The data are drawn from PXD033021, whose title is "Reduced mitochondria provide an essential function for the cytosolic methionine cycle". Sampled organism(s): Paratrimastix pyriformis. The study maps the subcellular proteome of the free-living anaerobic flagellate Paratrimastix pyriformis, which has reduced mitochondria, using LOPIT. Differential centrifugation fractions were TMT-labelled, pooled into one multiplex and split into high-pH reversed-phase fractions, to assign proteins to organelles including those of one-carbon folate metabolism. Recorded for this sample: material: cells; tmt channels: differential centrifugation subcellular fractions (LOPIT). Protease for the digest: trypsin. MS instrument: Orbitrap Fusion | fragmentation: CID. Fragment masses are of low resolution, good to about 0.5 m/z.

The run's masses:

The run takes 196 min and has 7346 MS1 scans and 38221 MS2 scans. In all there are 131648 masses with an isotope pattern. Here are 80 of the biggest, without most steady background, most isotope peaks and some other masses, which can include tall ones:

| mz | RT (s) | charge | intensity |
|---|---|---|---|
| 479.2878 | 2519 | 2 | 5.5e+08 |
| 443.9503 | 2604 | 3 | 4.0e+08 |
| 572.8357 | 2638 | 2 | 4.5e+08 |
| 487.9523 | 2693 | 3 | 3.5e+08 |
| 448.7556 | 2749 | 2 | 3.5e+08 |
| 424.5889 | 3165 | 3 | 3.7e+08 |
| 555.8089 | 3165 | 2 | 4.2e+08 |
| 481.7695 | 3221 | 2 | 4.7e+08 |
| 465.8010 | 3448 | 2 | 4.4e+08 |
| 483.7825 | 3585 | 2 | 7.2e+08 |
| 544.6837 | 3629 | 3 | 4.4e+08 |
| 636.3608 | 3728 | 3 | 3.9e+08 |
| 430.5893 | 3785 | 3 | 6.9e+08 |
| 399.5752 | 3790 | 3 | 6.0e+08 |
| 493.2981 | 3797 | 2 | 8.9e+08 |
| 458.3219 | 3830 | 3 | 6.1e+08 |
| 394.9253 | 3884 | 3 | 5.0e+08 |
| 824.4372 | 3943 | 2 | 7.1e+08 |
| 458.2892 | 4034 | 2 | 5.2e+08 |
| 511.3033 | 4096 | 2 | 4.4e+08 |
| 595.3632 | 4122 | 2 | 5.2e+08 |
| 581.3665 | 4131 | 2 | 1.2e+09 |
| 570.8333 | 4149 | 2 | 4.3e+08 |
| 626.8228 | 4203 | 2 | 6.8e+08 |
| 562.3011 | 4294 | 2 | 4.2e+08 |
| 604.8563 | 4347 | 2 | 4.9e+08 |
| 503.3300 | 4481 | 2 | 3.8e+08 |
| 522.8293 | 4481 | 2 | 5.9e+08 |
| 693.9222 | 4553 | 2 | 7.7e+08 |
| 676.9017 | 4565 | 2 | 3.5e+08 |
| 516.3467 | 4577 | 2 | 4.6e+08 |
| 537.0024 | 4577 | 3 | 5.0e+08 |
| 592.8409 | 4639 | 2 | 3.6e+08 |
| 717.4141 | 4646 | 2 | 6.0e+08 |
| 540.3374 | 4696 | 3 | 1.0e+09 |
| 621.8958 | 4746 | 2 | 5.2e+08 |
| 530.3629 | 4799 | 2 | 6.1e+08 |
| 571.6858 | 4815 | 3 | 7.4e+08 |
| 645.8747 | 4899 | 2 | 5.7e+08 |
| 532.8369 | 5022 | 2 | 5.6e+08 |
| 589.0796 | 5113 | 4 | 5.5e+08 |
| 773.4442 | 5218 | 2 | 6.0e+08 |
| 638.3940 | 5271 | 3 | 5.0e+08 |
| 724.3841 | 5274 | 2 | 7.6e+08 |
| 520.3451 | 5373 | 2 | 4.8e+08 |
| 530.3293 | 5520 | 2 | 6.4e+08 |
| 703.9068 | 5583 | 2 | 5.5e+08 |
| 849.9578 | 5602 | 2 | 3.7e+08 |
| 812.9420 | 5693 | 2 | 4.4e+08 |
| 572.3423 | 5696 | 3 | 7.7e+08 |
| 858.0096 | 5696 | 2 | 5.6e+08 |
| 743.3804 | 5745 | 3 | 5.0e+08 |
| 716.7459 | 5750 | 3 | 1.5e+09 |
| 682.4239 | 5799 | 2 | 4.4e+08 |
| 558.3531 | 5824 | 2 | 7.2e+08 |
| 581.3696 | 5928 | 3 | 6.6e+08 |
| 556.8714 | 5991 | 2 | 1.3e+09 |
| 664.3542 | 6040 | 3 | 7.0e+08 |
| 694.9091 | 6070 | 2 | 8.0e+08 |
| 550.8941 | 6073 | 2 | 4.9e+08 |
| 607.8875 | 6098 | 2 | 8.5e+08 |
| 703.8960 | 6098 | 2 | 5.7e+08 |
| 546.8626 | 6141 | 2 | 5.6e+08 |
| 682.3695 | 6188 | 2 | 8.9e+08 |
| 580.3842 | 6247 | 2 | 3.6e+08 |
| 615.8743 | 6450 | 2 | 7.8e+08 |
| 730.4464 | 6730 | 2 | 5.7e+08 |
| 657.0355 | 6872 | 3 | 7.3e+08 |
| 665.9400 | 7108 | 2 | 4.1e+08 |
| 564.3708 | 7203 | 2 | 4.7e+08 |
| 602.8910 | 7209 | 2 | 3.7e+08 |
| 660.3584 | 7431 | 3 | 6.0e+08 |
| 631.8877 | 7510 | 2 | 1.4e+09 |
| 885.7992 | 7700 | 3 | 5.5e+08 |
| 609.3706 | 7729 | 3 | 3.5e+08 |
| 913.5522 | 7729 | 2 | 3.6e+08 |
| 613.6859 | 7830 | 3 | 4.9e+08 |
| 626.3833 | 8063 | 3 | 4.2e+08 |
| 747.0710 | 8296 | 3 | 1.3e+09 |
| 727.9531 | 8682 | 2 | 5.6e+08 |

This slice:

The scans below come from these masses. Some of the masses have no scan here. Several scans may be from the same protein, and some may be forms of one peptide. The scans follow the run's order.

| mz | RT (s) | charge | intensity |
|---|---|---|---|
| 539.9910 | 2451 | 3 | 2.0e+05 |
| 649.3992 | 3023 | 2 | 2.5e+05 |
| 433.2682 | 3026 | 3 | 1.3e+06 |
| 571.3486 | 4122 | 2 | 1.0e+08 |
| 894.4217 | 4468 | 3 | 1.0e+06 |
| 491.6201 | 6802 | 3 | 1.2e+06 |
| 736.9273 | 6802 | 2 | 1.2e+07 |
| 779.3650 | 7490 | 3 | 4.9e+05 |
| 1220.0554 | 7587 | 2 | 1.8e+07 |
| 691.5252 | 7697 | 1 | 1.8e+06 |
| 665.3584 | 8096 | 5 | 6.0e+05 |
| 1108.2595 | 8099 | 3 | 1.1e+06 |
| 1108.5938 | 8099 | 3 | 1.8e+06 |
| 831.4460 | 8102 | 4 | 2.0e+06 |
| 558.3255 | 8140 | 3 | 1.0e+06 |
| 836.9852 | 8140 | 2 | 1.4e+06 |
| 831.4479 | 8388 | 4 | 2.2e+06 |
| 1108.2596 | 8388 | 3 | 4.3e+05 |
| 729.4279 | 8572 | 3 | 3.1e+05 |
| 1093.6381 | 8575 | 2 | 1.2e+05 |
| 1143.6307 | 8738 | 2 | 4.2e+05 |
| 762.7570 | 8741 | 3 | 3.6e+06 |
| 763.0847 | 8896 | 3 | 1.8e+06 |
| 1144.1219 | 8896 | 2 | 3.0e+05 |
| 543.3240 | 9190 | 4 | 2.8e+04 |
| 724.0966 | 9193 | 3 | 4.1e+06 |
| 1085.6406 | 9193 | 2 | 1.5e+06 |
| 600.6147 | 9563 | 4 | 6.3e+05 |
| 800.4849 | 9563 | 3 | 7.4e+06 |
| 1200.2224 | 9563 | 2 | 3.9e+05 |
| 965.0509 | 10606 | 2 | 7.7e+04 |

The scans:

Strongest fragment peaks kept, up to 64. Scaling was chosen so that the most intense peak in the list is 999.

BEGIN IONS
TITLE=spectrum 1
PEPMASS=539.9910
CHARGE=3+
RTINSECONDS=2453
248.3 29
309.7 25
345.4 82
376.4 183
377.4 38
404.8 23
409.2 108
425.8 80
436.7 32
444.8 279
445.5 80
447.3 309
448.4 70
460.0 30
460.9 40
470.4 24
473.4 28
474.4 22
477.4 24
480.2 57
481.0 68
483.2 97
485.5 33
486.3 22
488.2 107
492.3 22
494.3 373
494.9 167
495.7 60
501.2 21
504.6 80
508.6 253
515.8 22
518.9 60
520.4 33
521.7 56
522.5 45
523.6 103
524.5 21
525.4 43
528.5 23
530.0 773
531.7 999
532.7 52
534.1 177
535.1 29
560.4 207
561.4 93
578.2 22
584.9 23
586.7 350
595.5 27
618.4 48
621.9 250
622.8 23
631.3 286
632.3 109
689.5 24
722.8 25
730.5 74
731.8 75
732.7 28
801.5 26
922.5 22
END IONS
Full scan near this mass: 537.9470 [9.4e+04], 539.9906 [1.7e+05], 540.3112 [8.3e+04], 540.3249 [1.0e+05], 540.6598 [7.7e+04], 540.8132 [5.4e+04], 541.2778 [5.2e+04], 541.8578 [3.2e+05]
Call: [TMT6plex]-HNHAQAVALAK[TMT6plex], 0.99
Source protein: glycine dehydrogenase (aminomethyl-transferring) (PAPYR_3126, A0ABQ8UMW0)
Peak assignments:
m/z 376.4: y1
m/z 447.3: y2
m/z 560.4: y3
m/z 730.5: y5
m/z 801.5: y6
m/z 618.4: b3
m/z 689.5: b4
m/z 345.4: b4 2+
m/z 409.2: b5 2+
m/z 444.8: b6 2+
m/z 494.3: b7 2+
m/z 530.0: b8 2+
m/z 586.7: b9 2+
m/z 621.9: b10 2+
m/z 534.1: parent-H2O 3+
m/z 377.4: y1 isotope
m/z 448.4: y2 isotope
m/z 561.4: y3 isotope

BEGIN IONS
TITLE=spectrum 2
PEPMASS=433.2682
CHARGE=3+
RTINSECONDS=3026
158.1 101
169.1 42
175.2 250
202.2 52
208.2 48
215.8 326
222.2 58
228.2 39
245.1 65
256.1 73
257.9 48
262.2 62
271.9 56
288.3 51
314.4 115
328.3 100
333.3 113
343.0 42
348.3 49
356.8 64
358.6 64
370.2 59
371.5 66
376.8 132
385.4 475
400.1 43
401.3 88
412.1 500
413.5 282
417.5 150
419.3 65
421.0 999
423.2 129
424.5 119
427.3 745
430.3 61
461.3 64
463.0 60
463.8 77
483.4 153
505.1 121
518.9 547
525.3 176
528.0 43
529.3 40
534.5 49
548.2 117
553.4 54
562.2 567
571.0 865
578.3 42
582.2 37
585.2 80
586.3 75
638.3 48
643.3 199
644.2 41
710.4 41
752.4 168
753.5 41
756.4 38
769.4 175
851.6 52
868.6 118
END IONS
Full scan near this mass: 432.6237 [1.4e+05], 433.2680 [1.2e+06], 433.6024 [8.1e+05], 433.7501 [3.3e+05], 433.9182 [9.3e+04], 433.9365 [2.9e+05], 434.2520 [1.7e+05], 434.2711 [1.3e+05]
Call: [TMT6plex]-RGVLGGVPASR, 0.99
Source protein: glycine dehydrogenase (aminomethyl-transferring) (PAPYR_3126, A0ABQ8UMW0)
Peak assignments:
m/z 175.2: y1
m/z 262.2: y2
m/z 333.3: y3
m/z 430.3: y4
m/z 215.8: y4 2+
m/z 643.3: y7
m/z 756.4: y8
m/z 328.3: b4 2+
m/z 356.8: b5 2+
m/z 769.4: b6
m/z 385.4: b6 2+
m/z 868.6: b7
m/z 483.4: b8 2+
m/z 518.9: b9 2+
m/z 562.2: b10 2+
m/z 158.1: y1-NH3
m/z 245.1: y2-NH3
m/z 525.3: b3-NH3
m/z 427.3: parent-H2O 3+
m/z 644.2: y7 isotope

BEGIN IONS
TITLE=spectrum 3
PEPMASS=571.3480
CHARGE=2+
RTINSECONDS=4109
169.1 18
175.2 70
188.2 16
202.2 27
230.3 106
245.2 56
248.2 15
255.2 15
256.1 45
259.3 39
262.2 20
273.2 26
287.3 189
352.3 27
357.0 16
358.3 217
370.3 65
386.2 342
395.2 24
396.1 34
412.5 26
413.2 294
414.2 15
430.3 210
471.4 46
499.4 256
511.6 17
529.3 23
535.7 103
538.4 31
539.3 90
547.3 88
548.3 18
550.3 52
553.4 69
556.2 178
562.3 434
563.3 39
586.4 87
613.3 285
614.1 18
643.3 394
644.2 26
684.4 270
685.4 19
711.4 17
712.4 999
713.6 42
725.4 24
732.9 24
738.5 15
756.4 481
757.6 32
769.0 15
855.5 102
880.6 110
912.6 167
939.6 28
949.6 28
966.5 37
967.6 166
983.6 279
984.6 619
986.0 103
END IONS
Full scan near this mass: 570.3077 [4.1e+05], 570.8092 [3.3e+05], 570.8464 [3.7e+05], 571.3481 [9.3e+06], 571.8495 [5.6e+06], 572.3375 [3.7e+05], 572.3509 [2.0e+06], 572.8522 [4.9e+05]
Relative to scan 2, this peptide measures about 156.10 Da lighter. Shared peaks include that scan's y1, y2, y4, y7 and y8. Moved by the same mass: scan 2's b6 to 613.3 (b5 here), b7 to 712.4 (b6 here).
Call: [TMT6plex]-GVLGGVPASR, 0.99
Source protein: glycine dehydrogenase (aminomethyl-transferring) (PAPYR_3126, A0ABQ8UMW0)
Peak assignments:
m/z 175.2: y1
m/z 262.2: y2
m/z 430.3: y4
m/z 529.3: y5
m/z 586.4: y6
m/z 643.3: y7
m/z 756.4: y8
m/z 855.5: y9
m/z 287.3: b1
m/z 386.2: b2
m/z 499.4: b3
m/z 613.3: b5
m/z 712.4: b6
m/z 880.6: b8
m/z 967.6: b9
m/z 245.2: y2-NH3
m/z 413.2: y4-NH3
m/z 256.1: y5-H2O 2+
m/z 738.5: y8-H2O
m/z 538.4: b4-H2O
m/z 539.3: b4-NH3
m/z 949.6: b9-H2O
m/z 259.3: a1
m/z 358.3: a2
m/z 471.4: a3
m/z 939.6: a9
m/z 562.3: parent-H2O 2+
m/z 414.2: y4-NH3 isotope
m/z 614.1: b5 isotope
m/z 644.2: y7 isotope
m/z 713.6: b6 isotope
m/z 757.6: y8 isotope

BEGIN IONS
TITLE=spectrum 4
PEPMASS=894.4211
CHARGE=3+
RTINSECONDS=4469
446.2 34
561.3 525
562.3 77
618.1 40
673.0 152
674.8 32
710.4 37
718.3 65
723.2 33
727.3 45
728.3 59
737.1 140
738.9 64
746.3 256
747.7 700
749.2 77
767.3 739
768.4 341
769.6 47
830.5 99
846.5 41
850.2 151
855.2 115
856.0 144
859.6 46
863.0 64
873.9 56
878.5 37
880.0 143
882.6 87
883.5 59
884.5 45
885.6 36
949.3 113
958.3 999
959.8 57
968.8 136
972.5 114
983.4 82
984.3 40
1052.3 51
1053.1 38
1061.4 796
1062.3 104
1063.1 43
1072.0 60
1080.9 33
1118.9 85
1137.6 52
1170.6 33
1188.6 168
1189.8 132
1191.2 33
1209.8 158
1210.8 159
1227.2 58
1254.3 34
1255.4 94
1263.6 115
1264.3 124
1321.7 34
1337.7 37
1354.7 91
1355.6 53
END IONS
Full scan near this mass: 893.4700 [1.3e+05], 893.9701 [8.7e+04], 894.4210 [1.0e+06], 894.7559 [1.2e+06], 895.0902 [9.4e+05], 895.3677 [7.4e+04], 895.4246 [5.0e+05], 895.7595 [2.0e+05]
Call: [TMT6plex]-SEDGQPETDRQPETDGTSLFSR, 0.99
Source protein: F-box domain-containing protein (PAPYR_2923, A0ABQ8UVB5)
Peak assignments:
m/z 710.4: y6
m/z 767.3: y7
m/z 882.6: y8
m/z 983.4: y9
m/z 1209.8: y11
m/z 1337.7: y12
m/z 747.7: y13 2+
m/z 855.2: y15 2+
m/z 968.8: y17 2+
m/z 1061.4: y19 2+
m/z 1118.9: y20 2+
m/z 446.2: b2
m/z 561.3: b3
m/z 746.3: b5
m/z 972.5: b7
m/z 1188.6: b9
m/z 673.0: b10 2+
m/z 737.1: b11 2+
m/z 850.2: b13 2+
m/z 958.3: b15 2+
m/z 1210.8: b20 2+
m/z 1254.3: b21 2+
m/z 1170.6: b9-H2O
m/z 562.3: b3 isotope
m/z 768.4: y7 isotope
m/z 883.5: y8 isotope
m/z 984.3: y9 isotope
m/z 1189.8: b9 isotope

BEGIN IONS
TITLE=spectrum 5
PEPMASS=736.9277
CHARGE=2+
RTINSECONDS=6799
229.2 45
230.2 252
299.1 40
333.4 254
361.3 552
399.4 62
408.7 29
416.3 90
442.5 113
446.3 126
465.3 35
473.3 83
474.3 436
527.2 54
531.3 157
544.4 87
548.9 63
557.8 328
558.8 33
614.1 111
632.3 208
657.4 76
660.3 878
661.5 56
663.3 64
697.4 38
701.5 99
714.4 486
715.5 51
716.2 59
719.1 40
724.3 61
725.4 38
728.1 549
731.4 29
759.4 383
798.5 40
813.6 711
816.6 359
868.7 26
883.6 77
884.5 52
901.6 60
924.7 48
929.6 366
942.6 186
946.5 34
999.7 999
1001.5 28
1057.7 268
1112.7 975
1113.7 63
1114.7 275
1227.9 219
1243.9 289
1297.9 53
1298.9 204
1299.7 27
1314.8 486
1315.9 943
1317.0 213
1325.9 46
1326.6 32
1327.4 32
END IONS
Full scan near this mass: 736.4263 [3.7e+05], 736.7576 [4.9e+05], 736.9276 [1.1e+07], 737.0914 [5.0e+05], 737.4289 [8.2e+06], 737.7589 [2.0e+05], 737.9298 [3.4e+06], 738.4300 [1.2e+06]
Call: [TMT6plex]-MLGEVGLQGLAR, 0.99
Source protein: glycine dehydrogenase (aminomethyl-transferring) (PAPYR_3126, A0ABQ8UMW0)
Peak assignments:
m/z 416.3: y4
m/z 544.4: y5
m/z 657.4: y6
m/z 714.4: y7
m/z 813.6: y8
m/z 942.6: y9
m/z 999.7: y10
m/z 1112.7: y11
m/z 361.3: b1
m/z 474.3: b2
m/z 531.3: b3
m/z 660.3: b4
m/z 759.4: b5
m/z 816.6: b6
m/z 929.6: b7
m/z 1057.7: b8
m/z 1114.7: b9
m/z 1227.9: b10
m/z 1298.9: b11
m/z 229.2: y2-NH3
m/z 399.4: y4-NH3
m/z 527.2: y5-NH3
m/z 697.4: y7-NH3
m/z 924.7: y9-H2O
m/z 798.5: b6-H2O
m/z 333.4: a1
m/z 446.3: a2
m/z 632.3: a4
m/z 731.4: a5
m/z 901.6: a7
m/z 728.1: parent-H2O 2+
m/z 661.5: b4 isotope
m/z 715.5: y7 isotope
m/z 1113.7: y11 isotope
m/z 1299.7: b11 isotope

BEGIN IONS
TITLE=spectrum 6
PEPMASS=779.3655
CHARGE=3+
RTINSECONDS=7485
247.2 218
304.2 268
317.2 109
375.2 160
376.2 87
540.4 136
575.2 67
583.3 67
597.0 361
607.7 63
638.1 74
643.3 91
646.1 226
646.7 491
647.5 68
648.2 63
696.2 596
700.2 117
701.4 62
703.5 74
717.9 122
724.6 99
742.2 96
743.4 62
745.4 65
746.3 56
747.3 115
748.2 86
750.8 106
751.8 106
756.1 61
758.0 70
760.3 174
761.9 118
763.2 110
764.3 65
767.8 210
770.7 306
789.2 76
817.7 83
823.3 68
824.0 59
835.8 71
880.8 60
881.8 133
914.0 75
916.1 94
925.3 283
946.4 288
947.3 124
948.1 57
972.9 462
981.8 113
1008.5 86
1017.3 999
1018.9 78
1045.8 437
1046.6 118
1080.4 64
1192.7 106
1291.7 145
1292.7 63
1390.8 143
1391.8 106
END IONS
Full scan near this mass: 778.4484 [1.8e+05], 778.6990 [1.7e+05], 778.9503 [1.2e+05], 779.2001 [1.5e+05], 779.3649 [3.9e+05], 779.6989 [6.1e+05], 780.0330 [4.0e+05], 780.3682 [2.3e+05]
Call: [TMT6plex]-SPGEM[Oxidation]GC[Carbamidomethyl]DIVVGEGQSLAGPM, 0.99
Source protein: glycine dehydrogenase (aminomethyl-transferring) (PAPYR_3126, A0ABQ8UMW0)
Peak assignments:
m/z 247.2: y2
m/z 304.2: y3
m/z 375.2: y4
m/z 575.2: y6
m/z 703.5: y7
m/z 760.3: y8
m/z 317.2: b1
m/z 747.3: b5
m/z 540.4: b8 2+
m/z 1192.7: b9
m/z 597.0: b9 2+
m/z 1291.7: b10
m/z 646.7: b10 2+
m/z 1390.8: b11
m/z 696.2: b11 2+
m/z 724.6: b12 2+
m/z 789.2: b13 2+
m/z 817.7: b14 2+
m/z 881.8: b15 2+
m/z 925.3: b16 2+
m/z 981.8: b17 2+
m/z 1017.3: b18 2+
m/z 1045.8: b19 2+
m/z 758.0: y15-H2O 2+
m/z 916.1: b16-H2O 2+
m/z 972.9: b17-H2O 2+
m/z 946.4: y10 or b7-H2O
m/z 1292.7: b10 isotope
m/z 1391.8: b11 isotope

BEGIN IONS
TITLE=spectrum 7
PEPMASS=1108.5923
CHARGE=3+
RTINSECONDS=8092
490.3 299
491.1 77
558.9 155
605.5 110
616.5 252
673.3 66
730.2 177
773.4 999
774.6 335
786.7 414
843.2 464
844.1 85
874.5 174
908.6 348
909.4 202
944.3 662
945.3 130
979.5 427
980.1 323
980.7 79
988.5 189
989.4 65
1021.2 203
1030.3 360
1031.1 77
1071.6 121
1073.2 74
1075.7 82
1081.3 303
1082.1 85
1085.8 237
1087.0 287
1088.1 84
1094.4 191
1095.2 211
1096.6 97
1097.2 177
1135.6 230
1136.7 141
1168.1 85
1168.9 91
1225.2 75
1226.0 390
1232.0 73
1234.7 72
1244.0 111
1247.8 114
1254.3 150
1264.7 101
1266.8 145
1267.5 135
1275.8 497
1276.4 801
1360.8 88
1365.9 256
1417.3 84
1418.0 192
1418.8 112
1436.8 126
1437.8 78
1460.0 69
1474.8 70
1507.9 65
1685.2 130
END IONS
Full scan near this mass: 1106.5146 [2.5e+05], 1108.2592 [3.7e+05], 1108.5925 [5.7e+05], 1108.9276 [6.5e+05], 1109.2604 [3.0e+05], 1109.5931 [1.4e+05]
Call: [TMT6plex]-LFGK[TMT6plex]PDDNLLIMAATEM[Oxidation]NTPADNK[TMT6plex] as its M+1 isotope, 0.90
Source protein: glycine dehydrogenase (aminomethyl-transferring) (PAPYR_3126, A0ABQ8UMW0)
Peak assignments:
m/z 605.5: y3
m/z 773.4: y5
m/z 874.5: y6
m/z 988.5: y7
m/z 1135.6: y8
m/z 1264.7: y9
m/z 1436.8: y11
m/z 1507.9: y12
m/z 558.9: b6 2+
m/z 616.5: b7 2+
m/z 673.3: b8 2+
m/z 730.2: b9 2+
m/z 786.7: b10 2+
m/z 843.2: b11 2+
m/z 908.6: b12 2+
m/z 944.3: b13 2+
m/z 979.5: b14 2+
m/z 1030.3: b15 2+
m/z 1168.1: b17 2+
m/z 1225.2: b18 2+
m/z 1275.8: b19 2+
m/z 1418.8: y11-H2O
m/z 980.7: y16-H2O 2+
m/z 1021.2: b15-H2O 2+
m/z 1085.8: b16-H2O 2+
m/z 1266.8: b19-H2O 2+
m/z 490.3: y2 or b2
m/z 1417.3: y22 2+ or b22 2+
m/z 774.6: y5 isotope
m/z 989.4: y7 isotope
m/z 1136.7: y8 isotope
m/z 1437.8: y11 isotope

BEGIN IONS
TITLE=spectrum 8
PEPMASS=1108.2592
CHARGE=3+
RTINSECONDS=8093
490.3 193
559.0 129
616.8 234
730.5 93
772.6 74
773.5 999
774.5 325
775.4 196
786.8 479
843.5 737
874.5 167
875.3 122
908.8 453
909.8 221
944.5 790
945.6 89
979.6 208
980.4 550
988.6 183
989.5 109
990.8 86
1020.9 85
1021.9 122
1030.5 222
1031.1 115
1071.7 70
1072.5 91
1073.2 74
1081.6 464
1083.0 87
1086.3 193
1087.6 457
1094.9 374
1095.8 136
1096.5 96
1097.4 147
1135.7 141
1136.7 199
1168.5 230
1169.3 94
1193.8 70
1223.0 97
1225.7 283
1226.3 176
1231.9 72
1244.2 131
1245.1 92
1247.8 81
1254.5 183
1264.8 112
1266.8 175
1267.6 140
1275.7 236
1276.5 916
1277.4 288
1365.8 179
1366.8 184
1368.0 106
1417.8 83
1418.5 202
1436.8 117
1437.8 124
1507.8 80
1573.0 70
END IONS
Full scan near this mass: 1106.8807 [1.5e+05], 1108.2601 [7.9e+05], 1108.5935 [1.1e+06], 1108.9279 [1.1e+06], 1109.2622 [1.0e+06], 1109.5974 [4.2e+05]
Call: [TMT6plex]-LFGK[TMT6plex]PDDNLLIMAATEM[Oxidation]NTPADNK[TMT6plex], 0.99
Source protein: glycine dehydrogenase (aminomethyl-transferring) (PAPYR_3126, A0ABQ8UMW0)
Peak assignments:
m/z 773.5: y5
m/z 874.5: y6
m/z 988.6: y7
m/z 1135.7: y8
m/z 1264.8: y9
m/z 1365.8: y10
m/z 1436.8: y11
m/z 1507.8: y12
m/z 559.0: b6 2+
m/z 1231.9: b7
m/z 786.8: b10 2+
m/z 843.5: b11 2+
m/z 908.8: b12 2+
m/z 944.5: b13 2+
m/z 979.6: b14 2+
m/z 1030.5: b15 2+
m/z 1094.9: b16 2+
m/z 1168.5: b17 2+
m/z 1275.7: b19 2+
m/z 980.4: y16-H2O 2+
m/z 1266.8: b19-H2O 2+
m/z 490.3: y2 or b2
m/z 774.5: y5 isotope
m/z 1366.8: y10 isotope
m/z 1437.8: y11 isotope

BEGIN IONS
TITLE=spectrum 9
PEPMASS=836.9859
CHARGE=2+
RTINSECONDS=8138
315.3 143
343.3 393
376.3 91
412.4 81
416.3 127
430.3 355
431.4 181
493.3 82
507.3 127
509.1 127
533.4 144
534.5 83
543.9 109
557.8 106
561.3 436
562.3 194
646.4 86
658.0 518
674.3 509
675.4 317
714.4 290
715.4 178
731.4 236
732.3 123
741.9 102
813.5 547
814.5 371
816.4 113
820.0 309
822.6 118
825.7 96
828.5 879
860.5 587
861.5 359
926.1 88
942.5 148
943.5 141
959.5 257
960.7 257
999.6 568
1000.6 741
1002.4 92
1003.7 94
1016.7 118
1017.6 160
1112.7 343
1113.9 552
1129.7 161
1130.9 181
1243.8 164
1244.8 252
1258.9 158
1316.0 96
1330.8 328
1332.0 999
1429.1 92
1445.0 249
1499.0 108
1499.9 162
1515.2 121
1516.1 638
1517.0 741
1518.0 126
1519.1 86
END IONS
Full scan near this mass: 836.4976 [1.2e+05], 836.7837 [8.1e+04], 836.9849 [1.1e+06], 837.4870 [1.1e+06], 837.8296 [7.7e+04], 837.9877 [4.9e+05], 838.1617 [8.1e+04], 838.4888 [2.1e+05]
Relative to scan 5, this peptide measures about 200.12 Da heavier. Shared peaks include that scan's y4, y7, y8, y9, y10 and y11. Moved by the same mass: that scan's b1 to 561.3 (b3 here), b2 to 674.3 (b4 here), b3 to 731.4 (b5 here), b4 to 860.5 (b6 here), b5 to 959.5 (b7 here).
Call: [TMT6plex]-LSMLGEVGLQGLAR, 0.99
Source protein: glycine dehydrogenase (aminomethyl-transferring) (PAPYR_3126, A0ABQ8UMW0)
Peak assignments:
m/z 416.3: y4
m/z 714.4: y7
m/z 813.5: y8
m/z 942.5: y9
m/z 999.6: y10
m/z 1112.7: y11
m/z 1243.8: y12
m/z 1330.8: y13
m/z 343.3: b1
m/z 430.3: b2
m/z 561.3: b3
m/z 674.3: b4
m/z 731.4: b5
m/z 860.5: b6
m/z 959.5: b7
m/z 1016.7: b8
m/z 1129.7: b9
m/z 1499.0: b13
m/z 412.4: b2-H2O
m/z 315.3: a1
m/z 533.4: a3
m/z 646.4: a4
m/z 828.5: parent-H2O 2+
m/z 562.3: b3 isotope
m/z 732.3: b5 isotope
m/z 814.5: y8 isotope
m/z 861.5: b6 isotope

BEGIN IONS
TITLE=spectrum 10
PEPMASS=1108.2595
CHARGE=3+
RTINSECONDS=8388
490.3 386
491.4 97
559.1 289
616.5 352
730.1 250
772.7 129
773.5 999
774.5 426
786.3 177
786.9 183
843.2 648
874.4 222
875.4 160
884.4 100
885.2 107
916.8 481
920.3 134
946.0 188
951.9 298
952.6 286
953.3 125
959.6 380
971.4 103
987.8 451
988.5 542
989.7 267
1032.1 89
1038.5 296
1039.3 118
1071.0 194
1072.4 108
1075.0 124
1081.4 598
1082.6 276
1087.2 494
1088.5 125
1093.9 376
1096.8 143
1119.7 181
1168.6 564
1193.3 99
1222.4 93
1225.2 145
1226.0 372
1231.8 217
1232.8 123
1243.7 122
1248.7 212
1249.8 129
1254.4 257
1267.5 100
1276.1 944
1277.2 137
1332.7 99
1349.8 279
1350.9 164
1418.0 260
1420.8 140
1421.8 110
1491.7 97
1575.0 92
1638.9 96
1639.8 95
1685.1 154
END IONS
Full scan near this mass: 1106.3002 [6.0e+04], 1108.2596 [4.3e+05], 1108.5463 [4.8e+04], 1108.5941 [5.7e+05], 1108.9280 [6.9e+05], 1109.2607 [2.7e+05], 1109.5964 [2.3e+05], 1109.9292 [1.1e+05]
The same precursor as scan 8, but 5 min later. A modification may sit on another residue here, which would move the fragments between the two sites. Shared peaks include that scan's b6 2+, b7, b11 2+, b17 2+, b19 2+, y5, y6 and y7.
Call: [TMT6plex]-LFGK[TMT6plex]PDDNLLIM[Oxidation]AATEMNTPADNK[TMT6plex], 0.99
Source protein: glycine dehydrogenase (aminomethyl-transferring) (PAPYR_3126, A0ABQ8UMW0)
Peak assignments:
m/z 773.5: y5
m/z 874.4: y6
m/z 988.5: y7
m/z 1119.7: y8
m/z 1248.7: y9
m/z 1349.8: y10
m/z 1420.8: y11
m/z 1491.7: y12
m/z 1638.9: y13
m/z 559.1: b6 2+
m/z 1231.8: b7
m/z 616.5: b7 2+
m/z 730.1: b9 2+
m/z 1685.1: b11
m/z 843.2: b11 2+
m/z 916.8: b12 2+
m/z 951.9: b13 2+
m/z 987.8: b14 2+
m/z 1168.6: b17 2+
m/z 1225.2: b18 2+
m/z 1276.1: b19 2+
m/z 971.4: y7-NH3
m/z 1332.7: y10-NH3
m/z 490.3: y2 or b2
m/z 774.5: y5 isotope
m/z 875.4: y6 isotope
m/z 1232.8: b7 isotope
m/z 1249.8: y9 isotope
m/z 1350.9: y10 isotope
m/z 1421.8: y11 isotope
m/z 1639.8: y13 isotope

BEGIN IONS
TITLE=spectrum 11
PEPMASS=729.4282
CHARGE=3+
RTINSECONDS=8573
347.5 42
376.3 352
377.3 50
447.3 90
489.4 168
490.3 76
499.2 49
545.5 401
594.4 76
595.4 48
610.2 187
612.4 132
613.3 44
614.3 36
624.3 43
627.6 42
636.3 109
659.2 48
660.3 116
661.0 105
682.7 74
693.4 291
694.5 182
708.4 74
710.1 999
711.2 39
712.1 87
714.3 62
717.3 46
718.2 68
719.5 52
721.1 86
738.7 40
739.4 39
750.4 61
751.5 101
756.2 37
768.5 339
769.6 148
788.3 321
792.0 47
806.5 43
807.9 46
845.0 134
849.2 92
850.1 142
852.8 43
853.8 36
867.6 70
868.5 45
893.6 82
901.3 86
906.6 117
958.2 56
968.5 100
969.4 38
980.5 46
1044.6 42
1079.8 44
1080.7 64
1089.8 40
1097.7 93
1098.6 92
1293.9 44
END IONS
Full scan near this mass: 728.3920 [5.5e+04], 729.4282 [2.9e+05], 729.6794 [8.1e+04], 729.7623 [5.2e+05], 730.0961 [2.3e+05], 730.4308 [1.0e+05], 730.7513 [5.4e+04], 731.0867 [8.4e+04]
Call: NGTLLIGVVTEPVSLGM[Oxidation]IK[TMT6plex], 0.99
Source protein: glycine dehydrogenase (aminomethyl-transferring) (PAPYR_3126, A0ABQ8UMW0)
Peak assignments:
m/z 376.3: y1
m/z 489.4: y2
m/z 636.3: y3
m/z 693.4: y4
m/z 806.5: y5
m/z 893.6: y6
m/z 447.3: y6 2+
m/z 1089.8: y8
m/z 545.5: y8 2+
m/z 610.2: y9 2+
m/z 660.3: y10 2+
m/z 710.1: y11 2+
m/z 788.3: y13 2+
m/z 845.0: y14 2+
m/z 901.3: y15 2+
m/z 499.2: b5
m/z 612.4: b6
m/z 768.5: b8
m/z 867.6: b9
m/z 968.5: b10
m/z 1097.7: b11
m/z 1293.9: b13
m/z 594.4: b6-H2O
m/z 377.3: y1 isotope
m/z 613.3: b6 isotope
m/z 769.6: b8 isotope
m/z 868.5: b9 isotope
m/z 969.4: b10 isotope

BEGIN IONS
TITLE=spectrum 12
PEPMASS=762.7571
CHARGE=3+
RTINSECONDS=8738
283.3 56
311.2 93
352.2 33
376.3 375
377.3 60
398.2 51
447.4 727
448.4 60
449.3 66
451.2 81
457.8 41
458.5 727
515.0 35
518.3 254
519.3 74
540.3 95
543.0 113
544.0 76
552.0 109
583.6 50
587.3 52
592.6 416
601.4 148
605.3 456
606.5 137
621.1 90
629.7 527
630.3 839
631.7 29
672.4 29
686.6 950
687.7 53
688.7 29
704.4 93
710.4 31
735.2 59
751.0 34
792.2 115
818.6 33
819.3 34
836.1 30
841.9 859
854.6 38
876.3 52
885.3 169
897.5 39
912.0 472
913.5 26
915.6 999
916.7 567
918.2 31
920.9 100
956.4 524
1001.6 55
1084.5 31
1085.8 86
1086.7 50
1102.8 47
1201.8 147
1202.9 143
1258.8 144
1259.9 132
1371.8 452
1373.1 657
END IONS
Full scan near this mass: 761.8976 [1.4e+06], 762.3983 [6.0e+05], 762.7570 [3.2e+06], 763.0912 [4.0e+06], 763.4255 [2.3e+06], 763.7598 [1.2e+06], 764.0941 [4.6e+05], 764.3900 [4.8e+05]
Call: [TMT6plex]-SFFNEFTVGLPGGVSAAK[TMT6plex], 0.99
Source protein: glycine dehydrogenase (aminomethyl-transferring) (PAPYR_3126, A0ABQ8UMW0)
Peak assignments:
m/z 376.3: y1
m/z 447.4: y2
m/z 518.3: y3
m/z 605.3: y4
m/z 704.4: y5
m/z 818.6: y7
m/z 915.6: y8
m/z 458.5: y8 2+
m/z 515.0: y9 2+
m/z 1085.8: y10
m/z 912.0: y16 2+
m/z 854.6: b5
m/z 1001.6: b6
m/z 1102.8: b7
m/z 552.0: b7 2+
m/z 1201.8: b8
m/z 601.4: b8 2+
m/z 1258.8: b9
m/z 629.7: b9 2+
m/z 1371.8: b10
m/z 686.6: b10 2+
m/z 735.2: b11 2+
m/z 792.2: b13 2+
m/z 841.9: b14 2+
m/z 885.3: b15 2+
m/z 920.9: b16 2+
m/z 956.4: b17 2+
m/z 1084.5: b7-H2O
m/z 621.1: b9-H2O 2+
m/z 377.3: y1 isotope
m/z 448.4: y2 isotope
m/z 519.3: y3 isotope
m/z 606.5: y4 isotope
m/z 916.7: y8 isotope
m/z 1086.7: y10 isotope
m/z 1259.9: b9 isotope

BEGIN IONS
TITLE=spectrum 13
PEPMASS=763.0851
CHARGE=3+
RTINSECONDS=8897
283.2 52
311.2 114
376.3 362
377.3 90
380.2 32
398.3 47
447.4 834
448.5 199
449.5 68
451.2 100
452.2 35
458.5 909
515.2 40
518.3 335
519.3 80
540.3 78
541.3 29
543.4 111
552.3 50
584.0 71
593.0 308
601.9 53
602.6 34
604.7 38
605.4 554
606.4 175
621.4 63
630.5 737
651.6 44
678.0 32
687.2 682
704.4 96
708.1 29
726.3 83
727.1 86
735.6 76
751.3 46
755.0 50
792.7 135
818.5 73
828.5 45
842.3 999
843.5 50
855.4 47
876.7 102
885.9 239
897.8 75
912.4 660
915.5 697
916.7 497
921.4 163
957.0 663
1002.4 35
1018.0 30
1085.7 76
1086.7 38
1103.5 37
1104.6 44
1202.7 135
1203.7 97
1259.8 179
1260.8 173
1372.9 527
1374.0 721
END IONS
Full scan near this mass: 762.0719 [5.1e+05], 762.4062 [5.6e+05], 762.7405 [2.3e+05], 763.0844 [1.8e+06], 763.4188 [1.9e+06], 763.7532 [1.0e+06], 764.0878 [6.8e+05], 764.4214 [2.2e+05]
Against scan 12, the neutral mass is about 0.98 Da heavier. The peaks in common include that scan's y3, y4, y5, y7, y8, y8 2+, y10 and y16 2+.
Call: [TMT6plex]-SFFN[Deamidated]EFTVGLPGGVSAAK[TMT6plex], 0.95
Source protein: glycine dehydrogenase (aminomethyl-transferring) (PAPYR_3126, A0ABQ8UMW0)
Peak assignments:
m/z 376.3: y1
m/z 447.4: y2
m/z 518.3: y3
m/z 605.4: y4
m/z 704.4: y5
m/z 818.5: y7
m/z 915.5: y8
m/z 458.5: y8 2+
m/z 1085.7: y10
m/z 543.4: y10 2+
m/z 593.0: y11 2+
m/z 912.4: y16 2+
m/z 726.3: b4
m/z 855.4: b5
m/z 1002.4: b6
m/z 1103.5: b7
m/z 1202.7: b8
m/z 1259.8: b9
m/z 630.5: b9 2+
m/z 1372.9: b10
m/z 687.2: b10 2+
m/z 735.6: b11 2+
m/z 792.7: b13 2+
m/z 842.3: b14 2+
m/z 885.9: b15 2+
m/z 921.4: b16 2+
m/z 584.0: y11-H2O 2+
m/z 708.1: y13-H2O 2+
m/z 621.4: b9-H2O 2+
m/z 678.0: b10-H2O 2+
m/z 755.0: b12-H2O 2+
m/z 876.7: b15-H2O 2+
m/z 377.3: y1 isotope
m/z 448.5: y2 isotope
m/z 519.3: y3 isotope
m/z 606.4: y4 isotope
m/z 916.7: y8 isotope
m/z 1086.7: y10 isotope
m/z 1203.7: b8 isotope
m/z 1260.8: b9 isotope

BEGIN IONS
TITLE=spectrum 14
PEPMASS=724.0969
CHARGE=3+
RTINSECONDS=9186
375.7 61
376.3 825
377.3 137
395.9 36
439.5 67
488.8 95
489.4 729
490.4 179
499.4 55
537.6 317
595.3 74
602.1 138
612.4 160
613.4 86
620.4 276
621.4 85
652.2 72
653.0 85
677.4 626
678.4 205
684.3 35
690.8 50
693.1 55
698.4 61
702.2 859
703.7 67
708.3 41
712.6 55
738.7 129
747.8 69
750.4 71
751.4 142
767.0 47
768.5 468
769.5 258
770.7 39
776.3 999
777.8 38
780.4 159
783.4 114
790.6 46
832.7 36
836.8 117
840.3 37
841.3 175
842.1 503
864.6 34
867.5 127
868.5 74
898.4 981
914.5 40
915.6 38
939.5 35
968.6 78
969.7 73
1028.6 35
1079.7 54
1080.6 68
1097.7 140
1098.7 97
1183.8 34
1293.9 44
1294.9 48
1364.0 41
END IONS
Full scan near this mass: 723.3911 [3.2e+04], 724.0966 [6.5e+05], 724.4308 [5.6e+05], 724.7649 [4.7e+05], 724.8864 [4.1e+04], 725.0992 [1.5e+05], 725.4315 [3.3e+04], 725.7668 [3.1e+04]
Relative to scan 11, the neutral mass is about 15.99 Da lighter. Shared peaks include that scan's b5, b6, b8, b9, b10, b11, y1 and y2. Shifted by that mass, divided by the ion's charge: that scan's y3 to 620.4, y4 to 677.4, y5 to 790.6, y8 2+ to 537.6, y9 2+ to 602.1.
Call: NGTLLIGVVTEPVSLGMIK[TMT6plex], 0.99
Source protein: glycine dehydrogenase (aminomethyl-transferring) (PAPYR_3126, A0ABQ8UMW0)
Peak assignments:
m/z 376.3: y1
m/z 489.4: y2
m/z 620.4: y3
m/z 677.4: y4
m/z 790.6: y5
m/z 395.9: y5 2+
m/z 488.8: y7 2+
m/z 537.6: y8 2+
m/z 602.1: y9 2+
m/z 702.2: y11 2+
m/z 780.4: y13 2+
m/z 836.8: y14 2+
m/z 1028.6: y18 2+
m/z 499.4: b5
m/z 612.4: b6
m/z 768.5: b8
m/z 867.5: b9
m/z 968.6: b10
m/z 1097.7: b11
m/z 690.8: b14 2+
m/z 776.3: b16 2+
m/z 841.3: b17 2+
m/z 898.4: b18 2+
m/z 595.3: b6-NH3
m/z 750.4: b8-H2O
m/z 1079.7: b11-H2O
m/z 1080.6: b11-NH3
m/z 738.7: b15-H2O 2+
m/z 767.0: b16-H2O 2+
m/z 751.4: y12 2+ or b8-NH3
m/z 377.3: y1 isotope
m/z 490.4: y2 isotope
m/z 621.4: y3 isotope
m/z 678.4: y4 isotope
m/z 769.5: b8 isotope
m/z 868.5: b9 isotope
m/z 1098.7: b11 isotope

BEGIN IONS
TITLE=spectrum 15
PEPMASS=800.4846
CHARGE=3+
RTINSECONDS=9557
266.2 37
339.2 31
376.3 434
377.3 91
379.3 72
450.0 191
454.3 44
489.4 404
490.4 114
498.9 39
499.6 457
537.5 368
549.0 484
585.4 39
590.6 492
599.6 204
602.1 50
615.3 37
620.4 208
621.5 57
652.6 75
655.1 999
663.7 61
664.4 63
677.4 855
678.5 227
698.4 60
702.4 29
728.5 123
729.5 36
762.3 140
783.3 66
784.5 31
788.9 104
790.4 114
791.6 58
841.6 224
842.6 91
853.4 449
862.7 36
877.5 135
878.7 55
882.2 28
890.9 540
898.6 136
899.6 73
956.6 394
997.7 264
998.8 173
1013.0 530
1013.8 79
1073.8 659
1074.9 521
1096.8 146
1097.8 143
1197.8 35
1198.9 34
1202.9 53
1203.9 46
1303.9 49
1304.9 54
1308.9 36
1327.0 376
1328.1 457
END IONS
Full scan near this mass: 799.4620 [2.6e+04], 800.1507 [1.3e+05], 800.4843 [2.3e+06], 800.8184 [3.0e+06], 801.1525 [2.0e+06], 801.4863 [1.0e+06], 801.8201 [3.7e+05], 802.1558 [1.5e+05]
Compared with scan 14, the neutral mass is about 229.16 Da heavier. Shared peaks include that scan's y1, y2, y3, y4, y5, y8 2+ and y9 2+. Moved by the same mass: scan 14's b5 to 728.5, b6 to 841.6, b8 to 997.7, b9 to 1096.8, b10 to 1197.8.
Call: [TMT6plex]-NGTLLIGVVTEPVSLGMIK[TMT6plex], 0.99
Source protein: glycine dehydrogenase (aminomethyl-transferring) (PAPYR_3126, A0ABQ8UMW0)
Peak assignments:
m/z 376.3: y1
m/z 489.4: y2
m/z 620.4: y3
m/z 677.4: y4
m/z 339.2: y4 2+
m/z 790.4: y5
m/z 877.5: y6
m/z 1073.8: y8
m/z 537.5: y8 2+
m/z 1202.9: y9
m/z 602.1: y9 2+
m/z 1303.9: y10
m/z 652.6: y10 2+
m/z 615.3: b4
m/z 728.5: b5
m/z 841.6: b6
m/z 898.6: b7
m/z 450.0: b7 2+
m/z 997.7: b8
m/z 499.6: b8 2+
m/z 1096.8: b9
m/z 549.0: b9 2+
m/z 1197.8: b10
m/z 599.6: b10 2+
m/z 1327.0: b11
m/z 762.3: b13 2+
m/z 890.9: b16 2+
m/z 1013.0: b18 2+
m/z 590.6: b10-H2O 2+
m/z 1308.9: b11-H2O
m/z 655.1: b11-H2O 2+
m/z 377.3: y1 isotope
m/z 490.4: y2 isotope
m/z 621.5: y3 isotope
m/z 678.5: y4 isotope
m/z 729.5: b5 isotope
m/z 791.6: y5 isotope
m/z 842.6: b6 isotope
m/z 878.7: y6 isotope
m/z 899.6: b7 isotope
m/z 998.8: b8 isotope
m/z 1074.9: y8 isotope
m/z 1203.9: y9 isotope

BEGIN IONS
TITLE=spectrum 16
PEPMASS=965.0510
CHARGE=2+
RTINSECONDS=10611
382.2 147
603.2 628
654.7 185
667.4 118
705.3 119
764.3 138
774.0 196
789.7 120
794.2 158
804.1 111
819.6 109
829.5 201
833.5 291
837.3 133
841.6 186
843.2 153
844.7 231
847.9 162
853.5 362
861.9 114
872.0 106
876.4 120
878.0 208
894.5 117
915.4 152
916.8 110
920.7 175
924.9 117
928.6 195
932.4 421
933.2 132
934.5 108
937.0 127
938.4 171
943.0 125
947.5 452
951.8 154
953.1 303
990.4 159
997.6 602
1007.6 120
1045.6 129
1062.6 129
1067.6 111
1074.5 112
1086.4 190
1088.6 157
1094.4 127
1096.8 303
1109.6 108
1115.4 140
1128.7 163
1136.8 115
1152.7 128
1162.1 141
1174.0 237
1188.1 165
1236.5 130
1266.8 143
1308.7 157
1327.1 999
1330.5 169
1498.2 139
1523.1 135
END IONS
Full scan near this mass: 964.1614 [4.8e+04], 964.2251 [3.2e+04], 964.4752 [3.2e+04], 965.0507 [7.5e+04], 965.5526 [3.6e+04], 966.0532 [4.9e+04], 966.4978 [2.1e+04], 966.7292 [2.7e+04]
Call: [TMT6plex]-NGTLLIGVVTEPVSLGM, 0.40
Source protein: glycine dehydrogenase (aminomethyl-transferring) (PAPYR_3126, A0ABQ8UMW0), if the peptide is right
Peak assignments:
m/z 603.2: y6
m/z 833.5: y8
m/z 932.4: y9
m/z 1088.6: y11
m/z 841.6: b6
m/z 997.6: b8
m/z 1096.8: b9
m/z 1327.1: b11
m/z 1523.1: b13
m/z 1308.7: b11-H2O
m/z 933.2: y9 isotope

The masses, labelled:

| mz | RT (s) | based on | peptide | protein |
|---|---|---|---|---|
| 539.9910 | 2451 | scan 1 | [TMT6plex]-HNHAQAVALAK[TMT6plex] | glycine dehydrogenase (aminomethyl-transferring) (A0ABQ8UMW0) |
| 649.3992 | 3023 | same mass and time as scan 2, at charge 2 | [TMT6plex]-RGVLGGVPASR | glycine dehydrogenase (aminomethyl-transferring) (A0ABQ8UMW0) |
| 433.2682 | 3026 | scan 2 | [TMT6plex]-RGVLGGVPASR | glycine dehydrogenase (aminomethyl-transferring) (A0ABQ8UMW0) |
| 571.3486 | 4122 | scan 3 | [TMT6plex]-GVLGGVPASR | glycine dehydrogenase (aminomethyl-transferring) (A0ABQ8UMW0) |
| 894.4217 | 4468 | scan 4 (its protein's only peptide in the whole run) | [TMT6plex]-SEDGQPETDRQPETDGTSLFSR | F-box domain-containing protein (A0ABQ8UVB5) (rests on one peptide) |
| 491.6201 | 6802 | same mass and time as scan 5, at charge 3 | [TMT6plex]-MLGEVGLQGLAR | glycine dehydrogenase (aminomethyl-transferring) (A0ABQ8UMW0) |
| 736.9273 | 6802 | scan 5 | [TMT6plex]-MLGEVGLQGLAR | glycine dehydrogenase (aminomethyl-transferring) (A0ABQ8UMW0) |
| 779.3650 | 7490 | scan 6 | [TMT6plex]-SPGEM[Oxidation]GC[Carbamidomethyl]DIVVGEGQSLAGPM | glycine dehydrogenase (aminomethyl-transferring) (A0ABQ8UMW0) |
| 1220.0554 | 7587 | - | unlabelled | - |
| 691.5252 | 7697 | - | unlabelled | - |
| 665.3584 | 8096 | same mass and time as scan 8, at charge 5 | [TMT6plex]-LFGK[TMT6plex]PDDNLLIMAATEM[Oxidation]NTPADNK[TMT6plex] | glycine dehydrogenase (aminomethyl-transferring) (A0ABQ8UMW0) |
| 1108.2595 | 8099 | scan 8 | [TMT6plex]-LFGK[TMT6plex]PDDNLLIMAATEM[Oxidation]NTPADNK[TMT6plex] | glycine dehydrogenase (aminomethyl-transferring) (A0ABQ8UMW0) |
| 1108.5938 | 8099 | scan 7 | [TMT6plex]-LFGK[TMT6plex]PDDNLLIMAATEM[Oxidation]NTPADNK[TMT6plex] as its M+1 isotope | glycine dehydrogenase (aminomethyl-transferring) (A0ABQ8UMW0) |
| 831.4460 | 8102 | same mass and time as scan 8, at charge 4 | [TMT6plex]-LFGK[TMT6plex]PDDNLLIMAATEM[Oxidation]NTPADNK[TMT6plex] | glycine dehydrogenase (aminomethyl-transferring) (A0ABQ8UMW0) |
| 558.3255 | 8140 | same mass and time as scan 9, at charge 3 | [TMT6plex]-LSMLGEVGLQGLAR | glycine dehydrogenase (aminomethyl-transferring) (A0ABQ8UMW0) |
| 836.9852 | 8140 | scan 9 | [TMT6plex]-LSMLGEVGLQGLAR | glycine dehydrogenase (aminomethyl-transferring) (A0ABQ8UMW0) |
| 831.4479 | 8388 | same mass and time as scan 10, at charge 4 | [TMT6plex]-LFGK[TMT6plex]PDDNLLIM[Oxidation]AATEMNTPADNK[TMT6plex] | glycine dehydrogenase (aminomethyl-transferring) (A0ABQ8UMW0) |
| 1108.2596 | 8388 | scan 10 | [TMT6plex]-LFGK[TMT6plex]PDDNLLIM[Oxidation]AATEMNTPADNK[TMT6plex] | glycine dehydrogenase (aminomethyl-transferring) (A0ABQ8UMW0) |
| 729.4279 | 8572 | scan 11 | NGTLLIGVVTEPVSLGM[Oxidation]IK[TMT6plex] | glycine dehydrogenase (aminomethyl-transferring) (A0ABQ8UMW0) |
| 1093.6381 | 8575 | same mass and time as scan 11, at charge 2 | NGTLLIGVVTEPVSLGM[Oxidation]IK[TMT6plex] | glycine dehydrogenase (aminomethyl-transferring) (A0ABQ8UMW0) |
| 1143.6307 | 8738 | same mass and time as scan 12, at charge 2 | [TMT6plex]-SFFNEFTVGLPGGVSAAK[TMT6plex] | glycine dehydrogenase (aminomethyl-transferring) (A0ABQ8UMW0) |
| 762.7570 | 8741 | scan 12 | [TMT6plex]-SFFNEFTVGLPGGVSAAK[TMT6plex] | glycine dehydrogenase (aminomethyl-transferring) (A0ABQ8UMW0) |
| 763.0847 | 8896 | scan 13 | [TMT6plex]-SFFN[Deamidated]EFTVGLPGGVSAAK[TMT6plex] | glycine dehydrogenase (aminomethyl-transferring) (A0ABQ8UMW0) |
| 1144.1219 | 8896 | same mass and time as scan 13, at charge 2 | [TMT6plex]-SFFN[Deamidated]EFTVGLPGGVSAAK[TMT6plex] | glycine dehydrogenase (aminomethyl-transferring) (A0ABQ8UMW0) |
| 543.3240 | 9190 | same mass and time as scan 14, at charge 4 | NGTLLIGVVTEPVSLGMIK[TMT6plex] | glycine dehydrogenase (aminomethyl-transferring) (A0ABQ8UMW0) |
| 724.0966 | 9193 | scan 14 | NGTLLIGVVTEPVSLGMIK[TMT6plex] | glycine dehydrogenase (aminomethyl-transferring) (A0ABQ8UMW0) |
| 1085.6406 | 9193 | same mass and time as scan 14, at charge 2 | NGTLLIGVVTEPVSLGMIK[TMT6plex] | glycine dehydrogenase (aminomethyl-transferring) (A0ABQ8UMW0) |
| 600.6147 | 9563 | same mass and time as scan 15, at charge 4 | [TMT6plex]-NGTLLIGVVTEPVSLGMIK[TMT6plex] | glycine dehydrogenase (aminomethyl-transferring) (A0ABQ8UMW0) |
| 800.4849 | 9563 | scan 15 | [TMT6plex]-NGTLLIGVVTEPVSLGMIK[TMT6plex] | glycine dehydrogenase (aminomethyl-transferring) (A0ABQ8UMW0) |
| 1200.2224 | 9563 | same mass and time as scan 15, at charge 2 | [TMT6plex]-NGTLLIGVVTEPVSLGMIK[TMT6plex] | glycine dehydrogenase (aminomethyl-transferring) (A0ABQ8UMW0) |
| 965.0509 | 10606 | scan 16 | [TMT6plex]-NGTLLIGVVTEPVSLGM (only a guess) | glycine dehydrogenase (aminomethyl-transferring) (A0ABQ8UMW0), if the peptide is right |

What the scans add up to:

- Scans 1, 2, 3, 5, 6, 7, 8, 9, 10, 11, 12, 13, 14 and 15: 9 peptides of glycine dehydrogenase (aminomethyl-transferring) (PAPYR_3126, A0ABQ8UMW0). These scans cover residues 261-300, 372-396, 410-427 and 435-469 of its 479 residues. Scan 16 may belong here too.